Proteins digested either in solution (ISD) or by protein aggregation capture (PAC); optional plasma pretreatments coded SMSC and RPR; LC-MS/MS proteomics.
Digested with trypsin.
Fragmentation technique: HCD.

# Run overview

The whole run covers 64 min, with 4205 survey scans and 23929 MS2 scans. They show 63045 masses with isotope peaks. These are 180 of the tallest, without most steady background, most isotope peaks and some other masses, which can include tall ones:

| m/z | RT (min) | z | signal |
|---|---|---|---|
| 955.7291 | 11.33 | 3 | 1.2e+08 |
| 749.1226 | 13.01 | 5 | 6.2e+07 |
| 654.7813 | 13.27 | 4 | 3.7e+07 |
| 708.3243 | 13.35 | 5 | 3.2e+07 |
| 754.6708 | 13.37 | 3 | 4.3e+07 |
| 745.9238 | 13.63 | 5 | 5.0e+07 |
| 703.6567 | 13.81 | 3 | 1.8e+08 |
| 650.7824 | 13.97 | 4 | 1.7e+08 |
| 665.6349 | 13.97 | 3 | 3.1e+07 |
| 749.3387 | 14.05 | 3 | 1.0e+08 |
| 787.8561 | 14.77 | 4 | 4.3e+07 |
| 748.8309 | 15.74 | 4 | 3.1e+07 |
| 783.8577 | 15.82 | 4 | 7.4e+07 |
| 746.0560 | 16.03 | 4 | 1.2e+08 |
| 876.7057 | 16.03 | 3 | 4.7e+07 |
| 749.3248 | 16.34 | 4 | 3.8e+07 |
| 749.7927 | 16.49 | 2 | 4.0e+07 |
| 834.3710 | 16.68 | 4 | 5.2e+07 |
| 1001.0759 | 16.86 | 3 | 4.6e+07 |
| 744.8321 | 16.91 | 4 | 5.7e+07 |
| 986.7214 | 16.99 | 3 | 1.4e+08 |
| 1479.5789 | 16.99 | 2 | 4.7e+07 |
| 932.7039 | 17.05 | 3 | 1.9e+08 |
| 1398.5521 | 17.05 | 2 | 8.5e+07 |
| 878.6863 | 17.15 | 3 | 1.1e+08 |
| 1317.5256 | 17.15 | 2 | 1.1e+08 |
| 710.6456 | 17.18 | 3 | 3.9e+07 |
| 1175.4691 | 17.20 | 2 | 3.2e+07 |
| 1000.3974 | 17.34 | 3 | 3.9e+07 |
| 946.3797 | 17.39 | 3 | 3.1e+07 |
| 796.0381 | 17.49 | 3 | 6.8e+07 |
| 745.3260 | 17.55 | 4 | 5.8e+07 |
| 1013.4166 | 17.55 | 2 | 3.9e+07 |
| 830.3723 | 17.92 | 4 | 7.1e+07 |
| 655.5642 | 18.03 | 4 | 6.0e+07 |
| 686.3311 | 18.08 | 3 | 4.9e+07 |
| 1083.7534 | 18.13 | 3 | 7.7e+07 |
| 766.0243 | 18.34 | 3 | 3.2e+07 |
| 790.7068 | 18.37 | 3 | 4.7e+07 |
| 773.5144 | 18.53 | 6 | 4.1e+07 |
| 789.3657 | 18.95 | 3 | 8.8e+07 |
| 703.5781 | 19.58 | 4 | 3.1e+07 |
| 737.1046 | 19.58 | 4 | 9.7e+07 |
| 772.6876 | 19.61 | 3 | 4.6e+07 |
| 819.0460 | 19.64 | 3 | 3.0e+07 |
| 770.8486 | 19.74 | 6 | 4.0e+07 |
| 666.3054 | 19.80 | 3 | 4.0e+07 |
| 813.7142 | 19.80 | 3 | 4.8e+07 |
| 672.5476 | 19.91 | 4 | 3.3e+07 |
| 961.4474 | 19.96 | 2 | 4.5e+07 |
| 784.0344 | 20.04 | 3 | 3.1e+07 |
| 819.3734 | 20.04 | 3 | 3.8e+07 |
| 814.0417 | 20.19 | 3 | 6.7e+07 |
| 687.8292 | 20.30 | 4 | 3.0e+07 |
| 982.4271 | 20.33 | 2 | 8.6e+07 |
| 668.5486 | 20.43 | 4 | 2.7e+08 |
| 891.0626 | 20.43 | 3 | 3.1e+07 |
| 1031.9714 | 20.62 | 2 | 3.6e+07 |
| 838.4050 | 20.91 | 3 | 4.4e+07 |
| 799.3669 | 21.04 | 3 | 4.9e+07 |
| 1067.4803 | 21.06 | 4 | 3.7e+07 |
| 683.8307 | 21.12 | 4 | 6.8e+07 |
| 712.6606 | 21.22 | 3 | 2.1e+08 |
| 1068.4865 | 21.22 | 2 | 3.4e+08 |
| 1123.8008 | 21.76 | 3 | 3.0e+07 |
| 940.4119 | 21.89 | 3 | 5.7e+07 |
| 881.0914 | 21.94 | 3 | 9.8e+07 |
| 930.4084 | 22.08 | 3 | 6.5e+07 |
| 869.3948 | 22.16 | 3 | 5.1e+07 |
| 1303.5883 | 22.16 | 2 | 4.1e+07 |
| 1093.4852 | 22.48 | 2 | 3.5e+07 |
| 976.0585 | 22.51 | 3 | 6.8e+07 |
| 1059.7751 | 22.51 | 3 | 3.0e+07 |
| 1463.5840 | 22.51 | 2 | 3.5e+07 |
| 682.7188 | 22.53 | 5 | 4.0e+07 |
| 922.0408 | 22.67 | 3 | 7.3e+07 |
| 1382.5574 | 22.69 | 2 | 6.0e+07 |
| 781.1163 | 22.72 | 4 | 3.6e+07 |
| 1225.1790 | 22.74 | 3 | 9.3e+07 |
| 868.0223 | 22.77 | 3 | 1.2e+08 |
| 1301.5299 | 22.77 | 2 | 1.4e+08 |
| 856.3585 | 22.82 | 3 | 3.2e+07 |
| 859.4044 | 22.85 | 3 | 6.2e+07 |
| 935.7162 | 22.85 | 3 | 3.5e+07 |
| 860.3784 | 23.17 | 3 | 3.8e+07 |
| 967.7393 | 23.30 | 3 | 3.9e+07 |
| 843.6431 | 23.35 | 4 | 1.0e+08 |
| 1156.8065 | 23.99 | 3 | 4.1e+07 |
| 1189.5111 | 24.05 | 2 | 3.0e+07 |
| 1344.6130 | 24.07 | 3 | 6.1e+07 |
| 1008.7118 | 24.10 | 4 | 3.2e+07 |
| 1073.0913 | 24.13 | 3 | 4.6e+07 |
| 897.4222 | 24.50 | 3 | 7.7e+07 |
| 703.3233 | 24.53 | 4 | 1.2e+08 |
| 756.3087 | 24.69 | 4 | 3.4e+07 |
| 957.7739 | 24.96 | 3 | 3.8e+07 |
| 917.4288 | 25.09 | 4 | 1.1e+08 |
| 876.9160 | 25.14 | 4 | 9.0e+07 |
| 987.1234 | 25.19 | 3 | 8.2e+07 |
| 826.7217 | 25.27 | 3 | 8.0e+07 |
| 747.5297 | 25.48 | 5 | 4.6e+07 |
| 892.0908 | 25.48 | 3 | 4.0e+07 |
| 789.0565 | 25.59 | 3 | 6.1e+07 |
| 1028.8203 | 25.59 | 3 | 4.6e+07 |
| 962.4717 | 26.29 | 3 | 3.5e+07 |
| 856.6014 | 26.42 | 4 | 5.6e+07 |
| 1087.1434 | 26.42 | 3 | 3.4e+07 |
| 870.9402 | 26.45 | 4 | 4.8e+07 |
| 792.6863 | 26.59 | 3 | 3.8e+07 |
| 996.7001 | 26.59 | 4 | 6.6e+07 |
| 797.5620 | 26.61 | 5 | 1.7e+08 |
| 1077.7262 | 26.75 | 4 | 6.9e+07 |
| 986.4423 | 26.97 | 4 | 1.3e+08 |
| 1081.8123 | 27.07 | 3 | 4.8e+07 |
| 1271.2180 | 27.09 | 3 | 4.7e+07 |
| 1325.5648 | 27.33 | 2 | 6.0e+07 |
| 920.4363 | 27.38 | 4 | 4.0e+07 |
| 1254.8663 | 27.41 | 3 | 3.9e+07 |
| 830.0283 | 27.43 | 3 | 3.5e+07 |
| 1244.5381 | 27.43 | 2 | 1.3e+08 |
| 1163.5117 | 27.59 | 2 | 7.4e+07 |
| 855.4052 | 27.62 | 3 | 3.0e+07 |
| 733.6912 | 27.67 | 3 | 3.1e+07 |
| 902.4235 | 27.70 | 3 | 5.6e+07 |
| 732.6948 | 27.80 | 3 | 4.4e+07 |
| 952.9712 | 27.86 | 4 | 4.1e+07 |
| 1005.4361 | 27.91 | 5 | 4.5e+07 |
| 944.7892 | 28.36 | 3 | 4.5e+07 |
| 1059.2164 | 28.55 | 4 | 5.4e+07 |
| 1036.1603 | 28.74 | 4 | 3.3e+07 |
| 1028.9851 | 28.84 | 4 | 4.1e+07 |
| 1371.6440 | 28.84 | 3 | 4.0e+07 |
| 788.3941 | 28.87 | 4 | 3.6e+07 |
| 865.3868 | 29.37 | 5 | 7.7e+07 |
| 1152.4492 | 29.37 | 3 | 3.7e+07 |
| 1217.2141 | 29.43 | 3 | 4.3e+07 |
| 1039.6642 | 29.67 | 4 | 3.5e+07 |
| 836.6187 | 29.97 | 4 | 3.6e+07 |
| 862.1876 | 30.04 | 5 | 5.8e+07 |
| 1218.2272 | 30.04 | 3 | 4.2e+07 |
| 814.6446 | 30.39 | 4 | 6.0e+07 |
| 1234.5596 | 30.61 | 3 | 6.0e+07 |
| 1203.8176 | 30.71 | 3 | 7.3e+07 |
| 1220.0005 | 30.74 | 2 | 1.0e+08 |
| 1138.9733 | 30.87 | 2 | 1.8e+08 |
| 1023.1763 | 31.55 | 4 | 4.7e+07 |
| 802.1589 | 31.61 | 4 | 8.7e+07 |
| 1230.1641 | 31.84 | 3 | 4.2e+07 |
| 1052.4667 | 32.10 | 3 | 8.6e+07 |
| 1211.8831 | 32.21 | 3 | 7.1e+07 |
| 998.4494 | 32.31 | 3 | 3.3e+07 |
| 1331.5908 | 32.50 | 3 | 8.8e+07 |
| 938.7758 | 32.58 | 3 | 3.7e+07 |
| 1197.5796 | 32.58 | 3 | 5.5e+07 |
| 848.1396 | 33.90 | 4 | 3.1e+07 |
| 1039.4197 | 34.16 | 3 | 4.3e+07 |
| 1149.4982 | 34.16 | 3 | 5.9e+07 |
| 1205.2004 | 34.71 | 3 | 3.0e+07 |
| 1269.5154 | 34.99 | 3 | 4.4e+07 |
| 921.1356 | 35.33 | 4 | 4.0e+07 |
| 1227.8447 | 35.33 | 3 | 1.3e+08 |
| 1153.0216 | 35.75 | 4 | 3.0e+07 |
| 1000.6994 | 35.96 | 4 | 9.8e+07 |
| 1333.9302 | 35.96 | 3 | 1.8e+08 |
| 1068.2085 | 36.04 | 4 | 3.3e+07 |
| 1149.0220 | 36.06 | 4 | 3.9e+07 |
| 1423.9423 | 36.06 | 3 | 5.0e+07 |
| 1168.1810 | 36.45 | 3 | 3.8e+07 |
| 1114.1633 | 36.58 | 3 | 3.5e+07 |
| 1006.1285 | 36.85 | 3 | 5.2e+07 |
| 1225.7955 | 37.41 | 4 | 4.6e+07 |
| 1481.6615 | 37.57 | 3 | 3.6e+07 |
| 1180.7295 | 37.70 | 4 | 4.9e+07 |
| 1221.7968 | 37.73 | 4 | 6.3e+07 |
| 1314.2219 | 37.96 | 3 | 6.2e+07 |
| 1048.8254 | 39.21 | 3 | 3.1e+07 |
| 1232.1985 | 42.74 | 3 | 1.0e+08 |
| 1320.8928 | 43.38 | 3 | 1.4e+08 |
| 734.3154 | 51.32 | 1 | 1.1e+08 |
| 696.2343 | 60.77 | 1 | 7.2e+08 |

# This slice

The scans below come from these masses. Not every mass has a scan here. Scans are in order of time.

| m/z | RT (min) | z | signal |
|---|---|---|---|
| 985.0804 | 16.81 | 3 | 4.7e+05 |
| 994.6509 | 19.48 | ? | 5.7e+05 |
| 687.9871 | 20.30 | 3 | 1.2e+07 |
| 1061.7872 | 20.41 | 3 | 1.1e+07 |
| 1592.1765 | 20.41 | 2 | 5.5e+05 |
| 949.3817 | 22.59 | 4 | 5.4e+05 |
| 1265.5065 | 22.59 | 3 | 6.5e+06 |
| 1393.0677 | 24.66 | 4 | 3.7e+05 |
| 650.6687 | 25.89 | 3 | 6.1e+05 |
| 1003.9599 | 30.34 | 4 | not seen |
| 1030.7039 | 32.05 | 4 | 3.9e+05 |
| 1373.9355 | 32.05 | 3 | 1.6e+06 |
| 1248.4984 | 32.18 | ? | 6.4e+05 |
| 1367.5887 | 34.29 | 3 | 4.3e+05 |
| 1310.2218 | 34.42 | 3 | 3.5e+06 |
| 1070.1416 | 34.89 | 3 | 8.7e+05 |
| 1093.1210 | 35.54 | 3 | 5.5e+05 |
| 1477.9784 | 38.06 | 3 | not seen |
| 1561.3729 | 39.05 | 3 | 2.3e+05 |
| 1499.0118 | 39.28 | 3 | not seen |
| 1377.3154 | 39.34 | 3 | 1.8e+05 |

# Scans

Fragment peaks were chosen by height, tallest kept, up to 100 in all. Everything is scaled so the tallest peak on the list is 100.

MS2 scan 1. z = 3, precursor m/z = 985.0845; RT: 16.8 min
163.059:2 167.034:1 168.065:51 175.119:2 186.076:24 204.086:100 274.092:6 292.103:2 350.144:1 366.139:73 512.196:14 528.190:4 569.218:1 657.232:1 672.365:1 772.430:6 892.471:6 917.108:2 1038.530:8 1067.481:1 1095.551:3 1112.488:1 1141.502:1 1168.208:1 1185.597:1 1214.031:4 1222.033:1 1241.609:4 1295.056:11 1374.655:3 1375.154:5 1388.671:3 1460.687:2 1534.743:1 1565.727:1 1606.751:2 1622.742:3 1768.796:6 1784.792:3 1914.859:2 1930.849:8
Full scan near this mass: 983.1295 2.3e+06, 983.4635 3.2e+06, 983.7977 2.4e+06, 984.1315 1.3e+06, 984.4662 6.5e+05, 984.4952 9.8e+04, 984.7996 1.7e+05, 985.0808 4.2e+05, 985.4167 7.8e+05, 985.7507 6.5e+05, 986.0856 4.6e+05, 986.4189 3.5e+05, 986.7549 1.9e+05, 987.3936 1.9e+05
Annotation: none made
What it could be: unidentified

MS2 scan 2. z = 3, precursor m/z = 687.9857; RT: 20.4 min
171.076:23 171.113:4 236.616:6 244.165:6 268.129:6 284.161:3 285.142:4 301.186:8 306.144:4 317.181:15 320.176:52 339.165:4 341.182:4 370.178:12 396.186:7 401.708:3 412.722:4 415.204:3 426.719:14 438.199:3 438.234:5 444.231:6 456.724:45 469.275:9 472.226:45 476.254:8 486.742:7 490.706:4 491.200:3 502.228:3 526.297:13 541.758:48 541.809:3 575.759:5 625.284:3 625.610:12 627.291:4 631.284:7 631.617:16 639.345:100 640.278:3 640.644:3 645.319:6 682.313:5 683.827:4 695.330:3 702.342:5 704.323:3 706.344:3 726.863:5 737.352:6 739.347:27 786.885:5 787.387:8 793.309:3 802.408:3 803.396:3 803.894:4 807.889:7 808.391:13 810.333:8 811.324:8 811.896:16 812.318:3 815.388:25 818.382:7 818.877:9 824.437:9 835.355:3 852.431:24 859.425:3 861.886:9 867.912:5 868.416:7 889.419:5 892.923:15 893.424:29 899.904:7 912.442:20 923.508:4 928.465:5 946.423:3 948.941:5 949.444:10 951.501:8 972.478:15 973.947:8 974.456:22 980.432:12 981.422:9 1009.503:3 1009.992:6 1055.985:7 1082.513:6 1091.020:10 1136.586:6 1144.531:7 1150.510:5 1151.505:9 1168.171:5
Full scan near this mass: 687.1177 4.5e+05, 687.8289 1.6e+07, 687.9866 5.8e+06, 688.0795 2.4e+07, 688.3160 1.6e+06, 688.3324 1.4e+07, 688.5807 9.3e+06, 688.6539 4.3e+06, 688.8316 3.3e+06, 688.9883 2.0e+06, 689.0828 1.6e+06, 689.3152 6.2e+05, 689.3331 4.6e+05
Annotation: [(317.181, "y3+ +P(ox)GK"), (645.319, "y7+"), (702.342, "y8+ +G"), (815.388, "y9+ +P(ox)"), (912.442, "y10+ +P"), (456.724, "y10++"), (1082.513, "y12+ +P(ox)G"), (541.758, "y12++"), (627.291, "y14++ +GN"), (946.423, "y21++"), (631.284, "y21+++"), (171.113, "b2+ +GL"), (284.161, "b3+ +P(ox)"), (341.182, "b4+ +G"), (438.234, "b5+ +P"), (695.330, "b8+ +P(ox)GS"), (1150.510, "b13+"), (682.313, "precursor-NH3+++"), (268.129, "int. P(ox)GP"), (438.199, "int. P(ox)GPP(ox)G")]
What it could be:
  GLP(ox)GPP(ox)GSNGNP(ox)GPP(ox)GPSGSP(ox)GK (70%)

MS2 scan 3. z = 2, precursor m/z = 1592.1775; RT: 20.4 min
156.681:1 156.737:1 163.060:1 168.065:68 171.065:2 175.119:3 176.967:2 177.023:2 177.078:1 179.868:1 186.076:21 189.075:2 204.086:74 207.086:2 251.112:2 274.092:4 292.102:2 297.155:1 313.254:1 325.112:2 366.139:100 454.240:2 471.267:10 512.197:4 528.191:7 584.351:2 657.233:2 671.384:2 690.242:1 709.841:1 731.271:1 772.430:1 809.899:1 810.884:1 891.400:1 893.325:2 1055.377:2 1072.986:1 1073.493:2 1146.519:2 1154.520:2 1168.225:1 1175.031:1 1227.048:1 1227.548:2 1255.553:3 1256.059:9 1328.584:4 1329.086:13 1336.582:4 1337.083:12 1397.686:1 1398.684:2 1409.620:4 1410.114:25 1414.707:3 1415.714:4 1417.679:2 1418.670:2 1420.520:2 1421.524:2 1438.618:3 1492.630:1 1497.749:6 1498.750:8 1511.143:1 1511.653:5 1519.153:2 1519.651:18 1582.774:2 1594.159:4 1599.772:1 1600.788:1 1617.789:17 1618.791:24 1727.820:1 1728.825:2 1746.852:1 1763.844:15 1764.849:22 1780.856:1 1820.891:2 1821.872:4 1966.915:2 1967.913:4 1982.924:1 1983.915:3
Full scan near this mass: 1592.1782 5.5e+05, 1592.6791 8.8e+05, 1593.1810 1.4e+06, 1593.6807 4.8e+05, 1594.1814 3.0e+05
Annotation: [(175.119, "y1+ +R"), (471.267, "y4+ +PAQ"), (584.351, "y5+ +L"), (671.384, "y6+ +S"), (772.430, "y7+ +T"), (454.240, "y4-NH3+"), (168.065, "HexNAc-2H2O oxonium"), (186.076, "HexNAc-H2O oxonium"), (204.086, "HexNAc oxonium"), (366.139, "HexHexNAc oxonium"), (512.197, "HexHexNAcFuc oxonium"), (528.191, "Hex2HexNAc oxonium"), (1072.986, "Y4++"), (1414.707, "Y0+"), (1617.789, "Y1+"), (1763.844, "Y1+Fuc+"), (1966.915, "Y2+Fuc+"), (1982.924, "Y3+"), (297.155, "int. PAQ"), (1073.493, "Y4++ isotope"), (1415.714, "Y0+ isotope"), (1618.791, "Y1+ isotope"), (1764.849, "Y1+Fuc+ isotope"), (1967.913, "Y2+Fuc+ isotope"), (1983.915, "Y3+ isotope")]
What it could be:
  VTPAC(cam)NTSLPAQR with an N-glycan of about 1769 Da, composition not settled (90%)

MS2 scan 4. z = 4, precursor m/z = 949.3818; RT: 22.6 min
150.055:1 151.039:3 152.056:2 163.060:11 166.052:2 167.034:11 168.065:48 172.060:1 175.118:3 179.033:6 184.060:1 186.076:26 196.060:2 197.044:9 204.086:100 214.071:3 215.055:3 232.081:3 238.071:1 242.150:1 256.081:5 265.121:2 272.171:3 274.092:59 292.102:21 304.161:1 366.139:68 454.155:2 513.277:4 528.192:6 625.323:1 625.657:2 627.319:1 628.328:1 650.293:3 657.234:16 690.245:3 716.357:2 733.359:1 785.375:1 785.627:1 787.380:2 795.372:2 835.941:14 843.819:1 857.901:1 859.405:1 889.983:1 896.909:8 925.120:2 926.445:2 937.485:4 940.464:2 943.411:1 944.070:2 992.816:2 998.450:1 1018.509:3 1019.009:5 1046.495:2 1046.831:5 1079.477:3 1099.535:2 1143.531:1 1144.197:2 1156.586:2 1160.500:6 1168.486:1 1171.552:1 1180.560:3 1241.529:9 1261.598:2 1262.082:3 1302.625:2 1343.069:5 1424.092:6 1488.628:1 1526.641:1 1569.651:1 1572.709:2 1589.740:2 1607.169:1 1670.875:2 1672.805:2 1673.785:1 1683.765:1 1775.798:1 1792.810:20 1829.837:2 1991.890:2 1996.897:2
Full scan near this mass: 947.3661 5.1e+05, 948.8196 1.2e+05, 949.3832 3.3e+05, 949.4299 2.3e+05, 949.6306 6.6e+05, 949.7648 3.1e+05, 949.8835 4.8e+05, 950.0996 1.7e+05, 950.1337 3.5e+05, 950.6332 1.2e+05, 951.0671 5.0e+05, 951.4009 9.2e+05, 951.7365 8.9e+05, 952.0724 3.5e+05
Annotation: [(175.118, "y1+ +R"), (304.161, "y2+ +E"), (650.293, "y5+ +SC(cam)V"), (242.150, "b2+ +LQ"), (859.405, "y7-H2O+"), (168.065, "HexNAc-2H2O oxonium"), (186.076, "HexNAc-H2O oxonium"), (204.086, "HexNAc oxonium"), (274.092, "NeuAc-H2O oxonium"), (292.102, "NeuAc oxonium"), (366.139, "HexHexNAc oxonium"), (528.192, "Hex2HexNAc oxonium"), (657.234, "HexHexNAcNeuAc oxonium"), (795.372, "Y0++"), (896.909, "Y1++"), (998.450, "Y2++"), (1079.477, "Y3++"), (1160.500, "Y4++"), (1241.529, "Y5++"), (1589.740, "Y0+"), (1792.810, "Y1+")]
What it could be:
  LQNNENN(HexNAc4Hex5NeuAc2)ISC(cam)VER (90%)

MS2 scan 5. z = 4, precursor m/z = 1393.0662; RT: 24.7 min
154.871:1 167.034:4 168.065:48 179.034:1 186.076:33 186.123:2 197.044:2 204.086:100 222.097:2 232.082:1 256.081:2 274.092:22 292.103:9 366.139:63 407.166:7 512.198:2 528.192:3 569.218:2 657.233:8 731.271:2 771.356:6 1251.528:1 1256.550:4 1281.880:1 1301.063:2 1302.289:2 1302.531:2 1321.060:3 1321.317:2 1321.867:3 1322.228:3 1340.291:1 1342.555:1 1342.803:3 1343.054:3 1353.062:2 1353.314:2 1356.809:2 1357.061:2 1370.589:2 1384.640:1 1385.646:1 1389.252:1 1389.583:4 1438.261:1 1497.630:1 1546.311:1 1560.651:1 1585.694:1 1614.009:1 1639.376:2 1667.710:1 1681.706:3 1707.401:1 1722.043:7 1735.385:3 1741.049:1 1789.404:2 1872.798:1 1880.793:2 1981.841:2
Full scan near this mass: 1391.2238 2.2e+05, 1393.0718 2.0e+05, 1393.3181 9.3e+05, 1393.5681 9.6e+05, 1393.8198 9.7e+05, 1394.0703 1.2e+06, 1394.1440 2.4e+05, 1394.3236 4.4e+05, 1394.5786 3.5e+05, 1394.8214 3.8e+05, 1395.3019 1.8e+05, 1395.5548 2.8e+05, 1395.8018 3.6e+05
Annotation: none made
What it could be: no peptide assigned

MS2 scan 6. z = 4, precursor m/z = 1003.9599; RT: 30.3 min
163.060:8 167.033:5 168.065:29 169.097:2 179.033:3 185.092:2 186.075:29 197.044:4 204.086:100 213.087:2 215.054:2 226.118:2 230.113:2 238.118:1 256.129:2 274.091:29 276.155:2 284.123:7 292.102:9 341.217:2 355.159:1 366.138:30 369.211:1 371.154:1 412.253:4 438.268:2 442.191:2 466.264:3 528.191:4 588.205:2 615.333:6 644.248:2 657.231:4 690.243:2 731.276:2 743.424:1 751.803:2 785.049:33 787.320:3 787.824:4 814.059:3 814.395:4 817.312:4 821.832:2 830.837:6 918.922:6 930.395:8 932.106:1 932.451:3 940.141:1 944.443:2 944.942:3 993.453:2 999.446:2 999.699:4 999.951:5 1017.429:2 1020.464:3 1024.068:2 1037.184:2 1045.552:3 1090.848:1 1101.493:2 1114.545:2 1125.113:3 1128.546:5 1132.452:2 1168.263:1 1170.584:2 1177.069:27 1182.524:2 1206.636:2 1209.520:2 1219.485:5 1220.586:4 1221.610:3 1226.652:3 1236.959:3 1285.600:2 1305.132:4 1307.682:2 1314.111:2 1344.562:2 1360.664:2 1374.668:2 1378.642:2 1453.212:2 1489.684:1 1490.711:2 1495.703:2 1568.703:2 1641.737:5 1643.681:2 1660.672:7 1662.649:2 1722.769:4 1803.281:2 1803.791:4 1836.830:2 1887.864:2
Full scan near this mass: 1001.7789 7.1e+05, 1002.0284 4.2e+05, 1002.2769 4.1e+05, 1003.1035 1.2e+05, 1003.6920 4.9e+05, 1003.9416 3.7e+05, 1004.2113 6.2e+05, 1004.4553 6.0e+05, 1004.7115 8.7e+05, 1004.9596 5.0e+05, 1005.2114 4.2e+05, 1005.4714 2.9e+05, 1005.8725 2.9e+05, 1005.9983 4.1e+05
Annotation: [(276.155, "y2+ +EK"), (615.333, "y5+ +PIE"), (743.424, "y6+ +K"), (1045.552, "y9+ +SSQ"), (1887.864, "y17+"), (944.443, "y17++"), (1128.546, "y21++"), (1177.069, "y22++ +P"), (785.049, "y22+++"), (1220.586, "y23++ +S"), (814.059, "y23+++"), (932.106, "y27+++"), (213.087, "b2+ +DP"), (588.205, "b5+ +SC(cam)Q"), (817.312, "b7+ +TQ"), (930.395, "b8+ +I"), (1017.429, "b9+ +S"), (1132.452, "b10+ +D"), (1219.485, "b11+ +S"), (1660.672, "b16+"), (1489.684, "y29-H2O++"), (185.092, "a2+"), (999.446, "precursor-H2O++++"), (999.699, "precursor-NH3++++"), (238.118, "int. SPA-H2O"), (256.129, "int. SPA"), (284.123, "int. PAD"), (355.159, "int. PADA"), (369.211, "int. PTGL"), (371.154, "int. DSPA"), (442.191, "int. PADAS"), (466.264, "int. PPTGL"), (528.191, "int. PDAED"), (814.395, "y23+++ isotope"), (944.942, "y17++ isotope"), (999.951, "precursor-NH3++++ isotope")]
What it could be:
  DPSC(cam)QTQISDSPADASPPTGLPDAEDSEVSSQKPIEEK (90%)

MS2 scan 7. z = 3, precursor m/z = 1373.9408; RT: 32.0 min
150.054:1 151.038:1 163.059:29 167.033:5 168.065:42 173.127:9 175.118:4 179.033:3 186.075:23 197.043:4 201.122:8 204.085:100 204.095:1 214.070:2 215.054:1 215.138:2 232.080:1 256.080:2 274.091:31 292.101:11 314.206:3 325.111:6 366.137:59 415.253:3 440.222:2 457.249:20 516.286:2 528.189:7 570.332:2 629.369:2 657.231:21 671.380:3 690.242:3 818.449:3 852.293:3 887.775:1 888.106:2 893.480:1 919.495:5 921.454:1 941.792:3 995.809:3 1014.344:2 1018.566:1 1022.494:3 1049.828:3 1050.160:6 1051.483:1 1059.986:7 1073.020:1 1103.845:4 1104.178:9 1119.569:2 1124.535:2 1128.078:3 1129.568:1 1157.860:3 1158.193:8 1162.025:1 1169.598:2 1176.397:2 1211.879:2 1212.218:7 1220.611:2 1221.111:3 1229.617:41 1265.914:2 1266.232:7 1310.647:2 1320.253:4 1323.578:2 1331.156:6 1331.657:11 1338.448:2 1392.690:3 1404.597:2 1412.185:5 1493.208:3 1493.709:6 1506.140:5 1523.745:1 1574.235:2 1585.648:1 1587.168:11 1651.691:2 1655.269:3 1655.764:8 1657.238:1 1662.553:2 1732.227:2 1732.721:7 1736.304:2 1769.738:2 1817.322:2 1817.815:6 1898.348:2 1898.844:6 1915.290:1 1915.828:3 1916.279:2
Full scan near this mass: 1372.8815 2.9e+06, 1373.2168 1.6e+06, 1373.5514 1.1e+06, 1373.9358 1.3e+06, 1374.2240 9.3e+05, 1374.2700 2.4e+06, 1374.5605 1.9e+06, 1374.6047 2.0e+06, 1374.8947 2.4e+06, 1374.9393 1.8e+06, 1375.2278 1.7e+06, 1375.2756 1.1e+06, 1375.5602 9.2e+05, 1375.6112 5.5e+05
Annotation: [(175.118, "y1+ +R"), (457.249, "y4+ +PAN"), (570.332, "y5+ +I"), (671.380, "y6+ +T"), (818.449, "y7+ +F"), (919.495, "y8+ +T"), (1018.566, "y9+ +V"), (201.122, "b2+ +TV"), (314.206, "b3+ +L"), (415.253, "b4+ +T"), (440.222, "y4-NH3+"), (173.127, "a2+"), (168.065, "HexNAc-2H2O oxonium"), (186.075, "HexNAc-H2O oxonium"), (204.085, "HexNAc oxonium"), (366.137, "HexHexNAc oxonium"), (528.189, "Hex2HexNAc oxonium"), (887.775, "Y2+++"), (941.792, "Y3+++"), (995.809, "Y4+++"), (1049.828, "Y5+++"), (1128.078, "Y0++"), (1229.617, "Y1++"), (1331.156, "Y2++"), (1412.185, "Y3++"), (1493.208, "Y4++"), (1574.235, "Y5++"), (215.138, "int. LT"), (888.106, "Y2+++ isotope"), (1050.160, "Y5+++ isotope"), (1331.657, "Y2++ isotope"), (1493.709, "Y4++ isotope")]
What it could be:
  TVLTPATNHMGNVTFTIPANR with an N-glycan of about 1865 Da, composition not settled (90%)

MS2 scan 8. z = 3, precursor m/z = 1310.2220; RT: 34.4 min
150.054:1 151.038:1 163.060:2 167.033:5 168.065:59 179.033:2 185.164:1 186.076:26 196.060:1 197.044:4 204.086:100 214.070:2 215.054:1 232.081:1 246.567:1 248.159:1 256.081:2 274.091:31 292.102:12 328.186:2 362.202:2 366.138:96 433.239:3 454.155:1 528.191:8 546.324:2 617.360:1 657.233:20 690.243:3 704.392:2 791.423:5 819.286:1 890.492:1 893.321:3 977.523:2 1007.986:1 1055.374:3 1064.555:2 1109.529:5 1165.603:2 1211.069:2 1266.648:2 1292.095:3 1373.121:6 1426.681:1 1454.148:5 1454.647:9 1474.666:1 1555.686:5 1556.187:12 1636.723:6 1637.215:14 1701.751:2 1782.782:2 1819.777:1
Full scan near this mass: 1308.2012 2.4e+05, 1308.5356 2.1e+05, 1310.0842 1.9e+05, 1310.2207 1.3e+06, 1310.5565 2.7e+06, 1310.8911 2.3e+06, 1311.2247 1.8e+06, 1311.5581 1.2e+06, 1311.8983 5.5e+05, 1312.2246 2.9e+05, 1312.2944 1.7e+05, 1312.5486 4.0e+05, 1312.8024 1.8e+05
Annotation: [(248.159, "y2+ +TK"), (362.202, "y3+ +N"), (433.239, "y4+ +A"), (546.324, "y5+ +L"), (617.360, "y6+ +A"), (704.392, "y7+ +S"), (791.423, "y8+ +S"), (890.492, "y9+ +V"), (977.523, "y10+ +S"), (1064.555, "y11+ +S"), (1165.603, "y12+ +T"), (1266.648, "y13+ +T"), (1426.681, "y14+ +C(cam)"), (328.186, "b3+ +VID"), (185.164, "a2+"), (168.065, "HexNAc-2H2O oxonium"), (186.076, "HexNAc-H2O oxonium"), (204.086, "HexNAc oxonium"), (274.091, "NeuAc-H2O oxonium"), (292.102, "NeuAc oxonium"), (366.138, "HexHexNAc oxonium"), (528.191, "Hex2HexNAc oxonium"), (657.233, "HexHexNAcNeuAc oxonium"), (1007.986, "Y0++"), (1109.529, "Y1++"), (1211.069, "Y2++"), (1292.095, "Y3++"), (1373.121, "Y4++"), (1454.148, "Y5++"), (1454.647, "Y5++ isotope")]
What it could be:
  VIDFN(HexNAc4Hex5NeuAc1)C(cam)TTSSVSSALANTK (90%)

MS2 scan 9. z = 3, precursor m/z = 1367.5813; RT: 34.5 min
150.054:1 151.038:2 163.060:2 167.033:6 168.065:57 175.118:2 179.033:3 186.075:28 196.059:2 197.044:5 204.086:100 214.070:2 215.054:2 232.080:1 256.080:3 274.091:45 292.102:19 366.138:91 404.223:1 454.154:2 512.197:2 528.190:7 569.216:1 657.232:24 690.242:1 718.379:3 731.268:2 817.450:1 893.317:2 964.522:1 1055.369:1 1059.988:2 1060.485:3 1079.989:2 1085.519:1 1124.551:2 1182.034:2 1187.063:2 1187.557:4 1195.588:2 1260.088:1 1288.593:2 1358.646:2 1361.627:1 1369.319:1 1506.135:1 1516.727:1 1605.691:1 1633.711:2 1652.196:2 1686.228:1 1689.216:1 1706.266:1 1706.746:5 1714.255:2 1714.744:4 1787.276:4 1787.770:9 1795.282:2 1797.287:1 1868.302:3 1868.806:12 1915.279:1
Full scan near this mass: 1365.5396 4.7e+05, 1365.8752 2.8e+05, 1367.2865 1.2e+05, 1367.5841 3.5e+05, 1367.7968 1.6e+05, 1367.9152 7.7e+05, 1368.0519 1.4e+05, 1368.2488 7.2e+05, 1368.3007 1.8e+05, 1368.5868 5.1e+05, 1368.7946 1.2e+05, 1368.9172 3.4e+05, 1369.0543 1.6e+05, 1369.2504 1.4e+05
Annotation: [(175.118, "y1+ +R"), (404.223, "y4+ +ATG"), (718.379, "y7+ +SNL"), (817.450, "y8+ +V"), (964.522, "y9+ +F"), (1124.551, "y10+ +C(cam)"), (1195.588, "y11+ +A"), (1358.646, "y12+ +Y"), (1516.727, "y14+ +GT"), (168.065, "HexNAc-2H2O oxonium"), (186.075, "HexNAc-H2O oxonium"), (204.086, "HexNAc oxonium"), (366.138, "HexHexNAc oxonium"), (512.197, "HexHexNAcFuc oxonium"), (528.190, "Hex2HexNAc oxonium"), (1085.519, "Y0++"), (1187.063, "Y1++"), (1260.088, "Y1+Fuc++"), (1288.593, "Y2++"), (1361.627, "Y2+Fuc++"), (1187.557, "Y1++ isotope")]
What it could be:
  ITPNNNGTYAC(cam)FVSNLATGR with an N-glycan of about 1931 Da, composition not settled (90%)

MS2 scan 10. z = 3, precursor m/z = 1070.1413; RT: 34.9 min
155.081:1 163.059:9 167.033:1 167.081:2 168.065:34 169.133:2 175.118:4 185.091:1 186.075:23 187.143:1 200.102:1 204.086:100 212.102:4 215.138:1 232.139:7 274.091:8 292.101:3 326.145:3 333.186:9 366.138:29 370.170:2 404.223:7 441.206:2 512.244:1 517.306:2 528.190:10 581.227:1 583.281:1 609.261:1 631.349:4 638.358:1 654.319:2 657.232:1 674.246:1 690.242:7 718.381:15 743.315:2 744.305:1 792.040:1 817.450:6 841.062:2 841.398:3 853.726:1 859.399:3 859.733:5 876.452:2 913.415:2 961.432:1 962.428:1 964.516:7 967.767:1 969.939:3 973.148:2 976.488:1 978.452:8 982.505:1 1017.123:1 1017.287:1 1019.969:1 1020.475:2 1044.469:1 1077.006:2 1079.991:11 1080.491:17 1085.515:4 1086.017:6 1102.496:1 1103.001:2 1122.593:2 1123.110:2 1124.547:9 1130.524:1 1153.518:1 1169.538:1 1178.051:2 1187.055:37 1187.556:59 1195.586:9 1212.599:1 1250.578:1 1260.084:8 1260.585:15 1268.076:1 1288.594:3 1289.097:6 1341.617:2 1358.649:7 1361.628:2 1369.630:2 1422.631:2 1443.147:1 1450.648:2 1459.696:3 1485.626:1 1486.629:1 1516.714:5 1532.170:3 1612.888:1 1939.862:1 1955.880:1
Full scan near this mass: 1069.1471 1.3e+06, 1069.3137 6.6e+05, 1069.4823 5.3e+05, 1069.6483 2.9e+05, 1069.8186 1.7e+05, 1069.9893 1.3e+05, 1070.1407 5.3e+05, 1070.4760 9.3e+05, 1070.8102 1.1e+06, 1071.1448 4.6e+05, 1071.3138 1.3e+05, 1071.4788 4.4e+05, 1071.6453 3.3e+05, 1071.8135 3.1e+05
Annotation: [(175.118, "y1+ +R"), (232.139, "y2+ +G"), (333.186, "y3+ +T"), (404.223, "y4+ +A"), (517.306, "y5+ +L"), (631.349, "y6+ +N"), (718.381, "y7+ +S"), (817.450, "y8+ +V"), (964.516, "y9+ +F"), (1124.547, "y10+ +C(cam)"), (1195.586, "y11+ +A"), (1358.649, "y12+ +Y"), (1459.696, "y13+ +T"), (1516.714, "y14+ +G"), (1955.880, "y18+"), (978.452, "y18++"), (215.138, "b2+ +IT"), (654.319, "b6+"), (1341.617, "y12-NH3+"), (969.939, "y18-NH3++"), (1019.969, "y19-H2O++"), (187.143, "a2+"), (168.065, "HexNAc-2H2O oxonium"), (186.075, "HexNAc-H2O oxonium"), (204.086, "HexNAc oxonium"), (366.138, "HexHexNAc oxonium"), (528.190, "Hex2HexNAc oxonium"), (859.399, "Y2+++"), (913.415, "Y3+++"), (1085.515, "Y0++"), (1187.055, "Y1++"), (1260.084, "Y1+Fuc++"), (1288.594, "Y2++"), (1361.628, "Y2+Fuc++"), (1369.630, "Y3++"), (1450.648, "Y4++"), (212.102, "int. PN"), (326.145, "int. PNN"), (859.733, "Y2+++ isotope"), (1020.475, "y19-H2O++ isotope"), (1086.017, "Y0++ isotope"), (1187.556, "Y1++ isotope"), (1260.585, "Y1+Fuc++ isotope"), (1289.097, "Y2++ isotope")]
What it could be:
  ITPNNNGTYAC(cam)FVSNLATGR plus an N-glycan near 1038 Da; its composition is open (90%)

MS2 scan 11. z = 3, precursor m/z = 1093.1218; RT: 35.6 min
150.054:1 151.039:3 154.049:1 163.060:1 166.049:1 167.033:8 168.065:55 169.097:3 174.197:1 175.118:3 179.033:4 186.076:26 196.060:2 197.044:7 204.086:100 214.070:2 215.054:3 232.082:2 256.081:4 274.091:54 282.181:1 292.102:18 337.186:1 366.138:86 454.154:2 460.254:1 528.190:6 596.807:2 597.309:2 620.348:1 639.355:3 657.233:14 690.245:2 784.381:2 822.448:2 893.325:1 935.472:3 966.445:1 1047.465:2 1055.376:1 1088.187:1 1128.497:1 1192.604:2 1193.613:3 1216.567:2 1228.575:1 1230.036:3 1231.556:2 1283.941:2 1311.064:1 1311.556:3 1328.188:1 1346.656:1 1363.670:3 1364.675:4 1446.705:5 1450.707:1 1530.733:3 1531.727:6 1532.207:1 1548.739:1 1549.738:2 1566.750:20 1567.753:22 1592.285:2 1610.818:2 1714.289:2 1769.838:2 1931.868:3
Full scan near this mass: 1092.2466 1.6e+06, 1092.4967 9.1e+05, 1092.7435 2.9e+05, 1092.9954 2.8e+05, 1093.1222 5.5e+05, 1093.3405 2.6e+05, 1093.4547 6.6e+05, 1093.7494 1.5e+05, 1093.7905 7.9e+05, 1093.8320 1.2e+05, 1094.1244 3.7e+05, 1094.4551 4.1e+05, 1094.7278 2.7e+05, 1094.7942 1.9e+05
Annotation: [(175.118, "y1+ +R"), (620.348, "y5+"), (935.472, "y7+ +WE"), (168.065, "HexNAc-2H2O oxonium"), (186.076, "HexNAc-H2O oxonium"), (204.086, "HexNAc oxonium"), (274.091, "NeuAc-H2O oxonium"), (292.102, "NeuAc oxonium"), (366.138, "HexHexNAc oxonium"), (528.190, "Hex2HexNAc oxonium"), (657.233, "HexHexNAcNeuAc oxonium"), (966.445, "Y3++"), (1047.465, "Y4++"), (1128.497, "Y5++"), (1363.670, "Y0+"), (1566.750, "Y1+"), (1769.838, "Y2+"), (1931.868, "Y3+"), (1364.675, "Y0+ isotope"), (1567.753, "Y1+ isotope")]
What it could be:
  N(HexNAc4Hex5NeuAc1)NTVWEFANIR (90%)

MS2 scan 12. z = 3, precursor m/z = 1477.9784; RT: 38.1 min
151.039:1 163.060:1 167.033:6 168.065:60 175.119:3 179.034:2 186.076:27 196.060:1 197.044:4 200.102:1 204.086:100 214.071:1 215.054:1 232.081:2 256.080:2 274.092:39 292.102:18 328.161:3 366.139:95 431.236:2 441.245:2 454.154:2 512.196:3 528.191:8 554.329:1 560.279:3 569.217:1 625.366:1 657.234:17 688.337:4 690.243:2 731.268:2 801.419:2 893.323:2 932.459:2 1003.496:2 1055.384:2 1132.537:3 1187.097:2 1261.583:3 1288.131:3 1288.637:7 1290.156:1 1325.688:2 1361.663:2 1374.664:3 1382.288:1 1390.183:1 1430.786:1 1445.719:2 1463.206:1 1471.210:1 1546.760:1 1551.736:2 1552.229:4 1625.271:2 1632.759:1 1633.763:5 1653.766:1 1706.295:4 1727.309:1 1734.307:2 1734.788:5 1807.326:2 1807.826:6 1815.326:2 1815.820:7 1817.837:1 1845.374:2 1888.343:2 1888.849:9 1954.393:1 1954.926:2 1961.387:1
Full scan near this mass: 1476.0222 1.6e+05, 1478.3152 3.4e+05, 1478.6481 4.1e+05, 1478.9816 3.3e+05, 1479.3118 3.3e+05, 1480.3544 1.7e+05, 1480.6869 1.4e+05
Annotation: [(175.119, "y1+ +R"), (431.236, "y3+ +QQ"), (560.279, "y4+ +E"), (688.337, "y5+ +Q"), (801.419, "y6+ +L"), (932.459, "y7+ +M"), (1003.496, "y8+ +A"), (1132.537, "y9+ +E"), (1261.583, "y10+ +E"), (1374.664, "y11+ +L"), (1546.760, "y13+ +TA"), (200.102, "b2+ +AQ"), (328.161, "b3+ +Q"), (441.245, "b4+ +L"), (554.329, "b5+ +L"), (625.366, "b6+ +A"), (168.065, "HexNAc-2H2O oxonium"), (186.076, "HexNAc-H2O oxonium"), (204.086, "HexNAc oxonium"), (274.092, "NeuAc-H2O oxonium"), (292.102, "NeuAc oxonium"), (366.139, "HexHexNAc oxonium"), (512.196, "HexHexNAcFuc oxonium"), (528.191, "Hex2HexNAc oxonium"), (657.234, "HexHexNAcNeuAc oxonium"), (1288.131, "Y1++"), (1551.736, "Y4++"), (1632.759, "Y5++"), (1288.637, "Y1++ isotope"), (1552.229, "Y4++ isotope")]
What it could be:
  AQQLLAN(HexNAc4Hex5Fuc1NeuAc1)STALEEAMLQEQQR (90%)

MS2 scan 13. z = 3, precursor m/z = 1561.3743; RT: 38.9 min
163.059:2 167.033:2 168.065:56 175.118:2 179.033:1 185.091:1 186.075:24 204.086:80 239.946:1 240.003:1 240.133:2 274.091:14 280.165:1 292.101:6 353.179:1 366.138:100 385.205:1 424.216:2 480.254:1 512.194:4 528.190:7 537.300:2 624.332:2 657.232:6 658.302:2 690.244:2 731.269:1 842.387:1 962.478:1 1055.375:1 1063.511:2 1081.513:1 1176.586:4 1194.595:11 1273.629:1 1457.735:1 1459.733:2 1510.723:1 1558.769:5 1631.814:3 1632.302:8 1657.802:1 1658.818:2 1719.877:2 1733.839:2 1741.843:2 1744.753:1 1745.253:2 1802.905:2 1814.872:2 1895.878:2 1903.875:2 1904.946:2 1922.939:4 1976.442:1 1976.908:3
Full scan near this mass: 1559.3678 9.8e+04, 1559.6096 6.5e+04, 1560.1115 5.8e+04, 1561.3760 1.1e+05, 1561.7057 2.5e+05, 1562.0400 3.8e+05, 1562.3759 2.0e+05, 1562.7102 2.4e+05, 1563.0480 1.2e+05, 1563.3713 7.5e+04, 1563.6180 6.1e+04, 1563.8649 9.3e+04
Annotation: none made
What it could be: none found

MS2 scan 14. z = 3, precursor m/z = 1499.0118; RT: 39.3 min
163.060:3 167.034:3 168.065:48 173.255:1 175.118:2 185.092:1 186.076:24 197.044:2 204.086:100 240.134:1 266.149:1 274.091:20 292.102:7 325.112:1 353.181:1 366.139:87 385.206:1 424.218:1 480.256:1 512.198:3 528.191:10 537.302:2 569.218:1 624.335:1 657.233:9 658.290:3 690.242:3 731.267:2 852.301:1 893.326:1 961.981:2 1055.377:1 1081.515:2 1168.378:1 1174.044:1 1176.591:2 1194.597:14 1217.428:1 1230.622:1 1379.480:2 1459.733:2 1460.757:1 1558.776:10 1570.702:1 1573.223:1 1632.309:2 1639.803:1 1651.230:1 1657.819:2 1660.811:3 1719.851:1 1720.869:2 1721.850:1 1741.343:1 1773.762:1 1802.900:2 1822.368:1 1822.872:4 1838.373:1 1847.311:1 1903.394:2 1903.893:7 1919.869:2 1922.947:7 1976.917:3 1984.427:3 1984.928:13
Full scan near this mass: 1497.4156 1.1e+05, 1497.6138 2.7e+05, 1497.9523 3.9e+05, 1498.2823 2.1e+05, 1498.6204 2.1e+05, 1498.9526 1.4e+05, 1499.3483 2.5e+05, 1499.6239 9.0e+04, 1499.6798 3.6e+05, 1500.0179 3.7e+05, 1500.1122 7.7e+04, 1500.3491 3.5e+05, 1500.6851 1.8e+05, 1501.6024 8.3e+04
Annotation: none made
What it could be: no confident match

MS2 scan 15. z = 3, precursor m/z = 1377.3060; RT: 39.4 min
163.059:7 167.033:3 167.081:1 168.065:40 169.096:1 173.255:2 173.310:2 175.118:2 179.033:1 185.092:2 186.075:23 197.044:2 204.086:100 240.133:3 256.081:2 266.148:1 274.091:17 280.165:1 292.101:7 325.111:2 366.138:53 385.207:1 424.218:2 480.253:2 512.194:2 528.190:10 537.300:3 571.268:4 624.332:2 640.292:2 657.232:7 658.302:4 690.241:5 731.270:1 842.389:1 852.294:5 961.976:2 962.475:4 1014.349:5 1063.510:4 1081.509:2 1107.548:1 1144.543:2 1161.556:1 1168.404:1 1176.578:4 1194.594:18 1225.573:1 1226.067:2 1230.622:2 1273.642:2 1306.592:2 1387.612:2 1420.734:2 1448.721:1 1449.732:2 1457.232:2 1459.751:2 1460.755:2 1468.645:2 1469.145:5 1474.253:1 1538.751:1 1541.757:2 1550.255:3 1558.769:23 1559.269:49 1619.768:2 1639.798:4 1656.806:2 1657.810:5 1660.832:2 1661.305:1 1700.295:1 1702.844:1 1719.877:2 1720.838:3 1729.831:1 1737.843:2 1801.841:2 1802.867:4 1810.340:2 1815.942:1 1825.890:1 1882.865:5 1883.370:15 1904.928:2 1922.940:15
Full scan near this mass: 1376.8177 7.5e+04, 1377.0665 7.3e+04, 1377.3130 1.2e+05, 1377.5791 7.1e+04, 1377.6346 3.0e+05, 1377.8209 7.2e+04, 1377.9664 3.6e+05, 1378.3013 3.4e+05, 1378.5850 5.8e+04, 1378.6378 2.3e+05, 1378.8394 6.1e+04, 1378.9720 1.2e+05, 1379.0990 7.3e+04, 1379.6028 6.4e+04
Annotation: [(175.118, "y1+ +R"), (480.253, "y4+ +GTF"), (1719.877, "y16+"), (571.268, "b6+"), (658.302, "b7+ +S"), (842.389, "b9+ +PS"), (1081.509, "b12+ +PAA"), (1194.594, "b13+ +L"), (1459.751, "b16+ +PPA"), (1702.844, "y16-NH3+"), (1815.942, "y17-NH3+"), (640.292, "b7-H2O+"), (1063.510, "b12-H2O+"), (1176.578, "b13-H2O+"), (1273.642, "b14-H2O+"), (1825.890, "b20-H2O+"), (168.065, "HexNAc-2H2O oxonium"), (186.075, "HexNAc-H2O oxonium"), (204.086, "HexNAc oxonium"), (366.138, "HexHexNAc oxonium"), (528.190, "Hex2HexNAc oxonium"), (1457.232, "Y0++"), (1558.769, "Y1++"), (167.081, "int. PS-H2O"), (169.096, "int. PA"), (185.092, "int. PS"), (240.133, "int. PAA"), (266.148, "int. PPA"), (385.207, "int. PSLS"), (424.218, "int. PSPAA"), (537.300, "int. PSPAAL"), (1460.755, "b16+ isotope"), (1559.269, "Y1++ isotope")]
What it could be:
  GTDPSLSPSPAALPPAPGTELSYLNGTFR with an N-glycan of about 1216 Da, composition not settled (90%)

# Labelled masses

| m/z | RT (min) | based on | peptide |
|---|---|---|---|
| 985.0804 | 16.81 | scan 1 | unassigned |
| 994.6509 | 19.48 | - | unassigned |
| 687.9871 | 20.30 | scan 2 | GLP(ox)GPP(ox)GSNGNP(ox)GPP(ox)GPSGSP(ox)GK (uncertain) |
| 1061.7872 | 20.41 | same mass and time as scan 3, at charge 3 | VTPAC(cam)NTSLPAQR carrying about 1769 Da of N-glycan of unsettled composition |
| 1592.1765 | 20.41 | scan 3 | VTPAC(cam)NTSLPAQR with an N-glycan of about 1769 Da, composition not settled |
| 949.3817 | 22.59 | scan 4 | LQNNENN(HexNAc4Hex5NeuAc2)ISC(cam)VER |
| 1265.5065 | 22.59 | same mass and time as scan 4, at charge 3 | LQNNENN(HexNAc4Hex5NeuAc2)ISC(cam)VER |
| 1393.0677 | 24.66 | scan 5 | unassigned |
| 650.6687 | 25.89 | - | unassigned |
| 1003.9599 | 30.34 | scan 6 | DPSC(cam)QTQISDSPADASPPTGLPDAEDSEVSSQKPIEEK |
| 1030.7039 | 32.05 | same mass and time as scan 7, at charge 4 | TVLTPATNHMGNVTFTIPANR with an N-glycan of about 1865 Da, composition not settled |
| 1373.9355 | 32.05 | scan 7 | TVLTPATNHMGNVTFTIPANR with an N-glycan of about 1865 Da, composition not settled |
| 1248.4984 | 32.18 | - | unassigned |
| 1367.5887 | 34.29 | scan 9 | ITPNNNGTYAC(cam)FVSNLATGR plus an N-glycan near 1931 Da; its composition is open |
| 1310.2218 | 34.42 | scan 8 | VIDFN(HexNAc4Hex5NeuAc1)C(cam)TTSSVSSALANTK |
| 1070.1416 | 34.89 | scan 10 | ITPNNNGTYAC(cam)FVSNLATGR carrying about 1038 Da of N-glycan of unsettled composition |
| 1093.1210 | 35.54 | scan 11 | N(HexNAc4Hex5NeuAc1)NTVWEFANIR |
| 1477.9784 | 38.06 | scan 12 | AQQLLAN(HexNAc4Hex5Fuc1NeuAc1)STALEEAMLQEQQR |
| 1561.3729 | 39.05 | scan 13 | unassigned |
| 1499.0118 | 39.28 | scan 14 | unassigned |
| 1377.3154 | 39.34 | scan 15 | GTDPSLSPSPAALPPAPGTELSYLNGTFR carrying about 1216 Da of N-glycan of unsettled composition |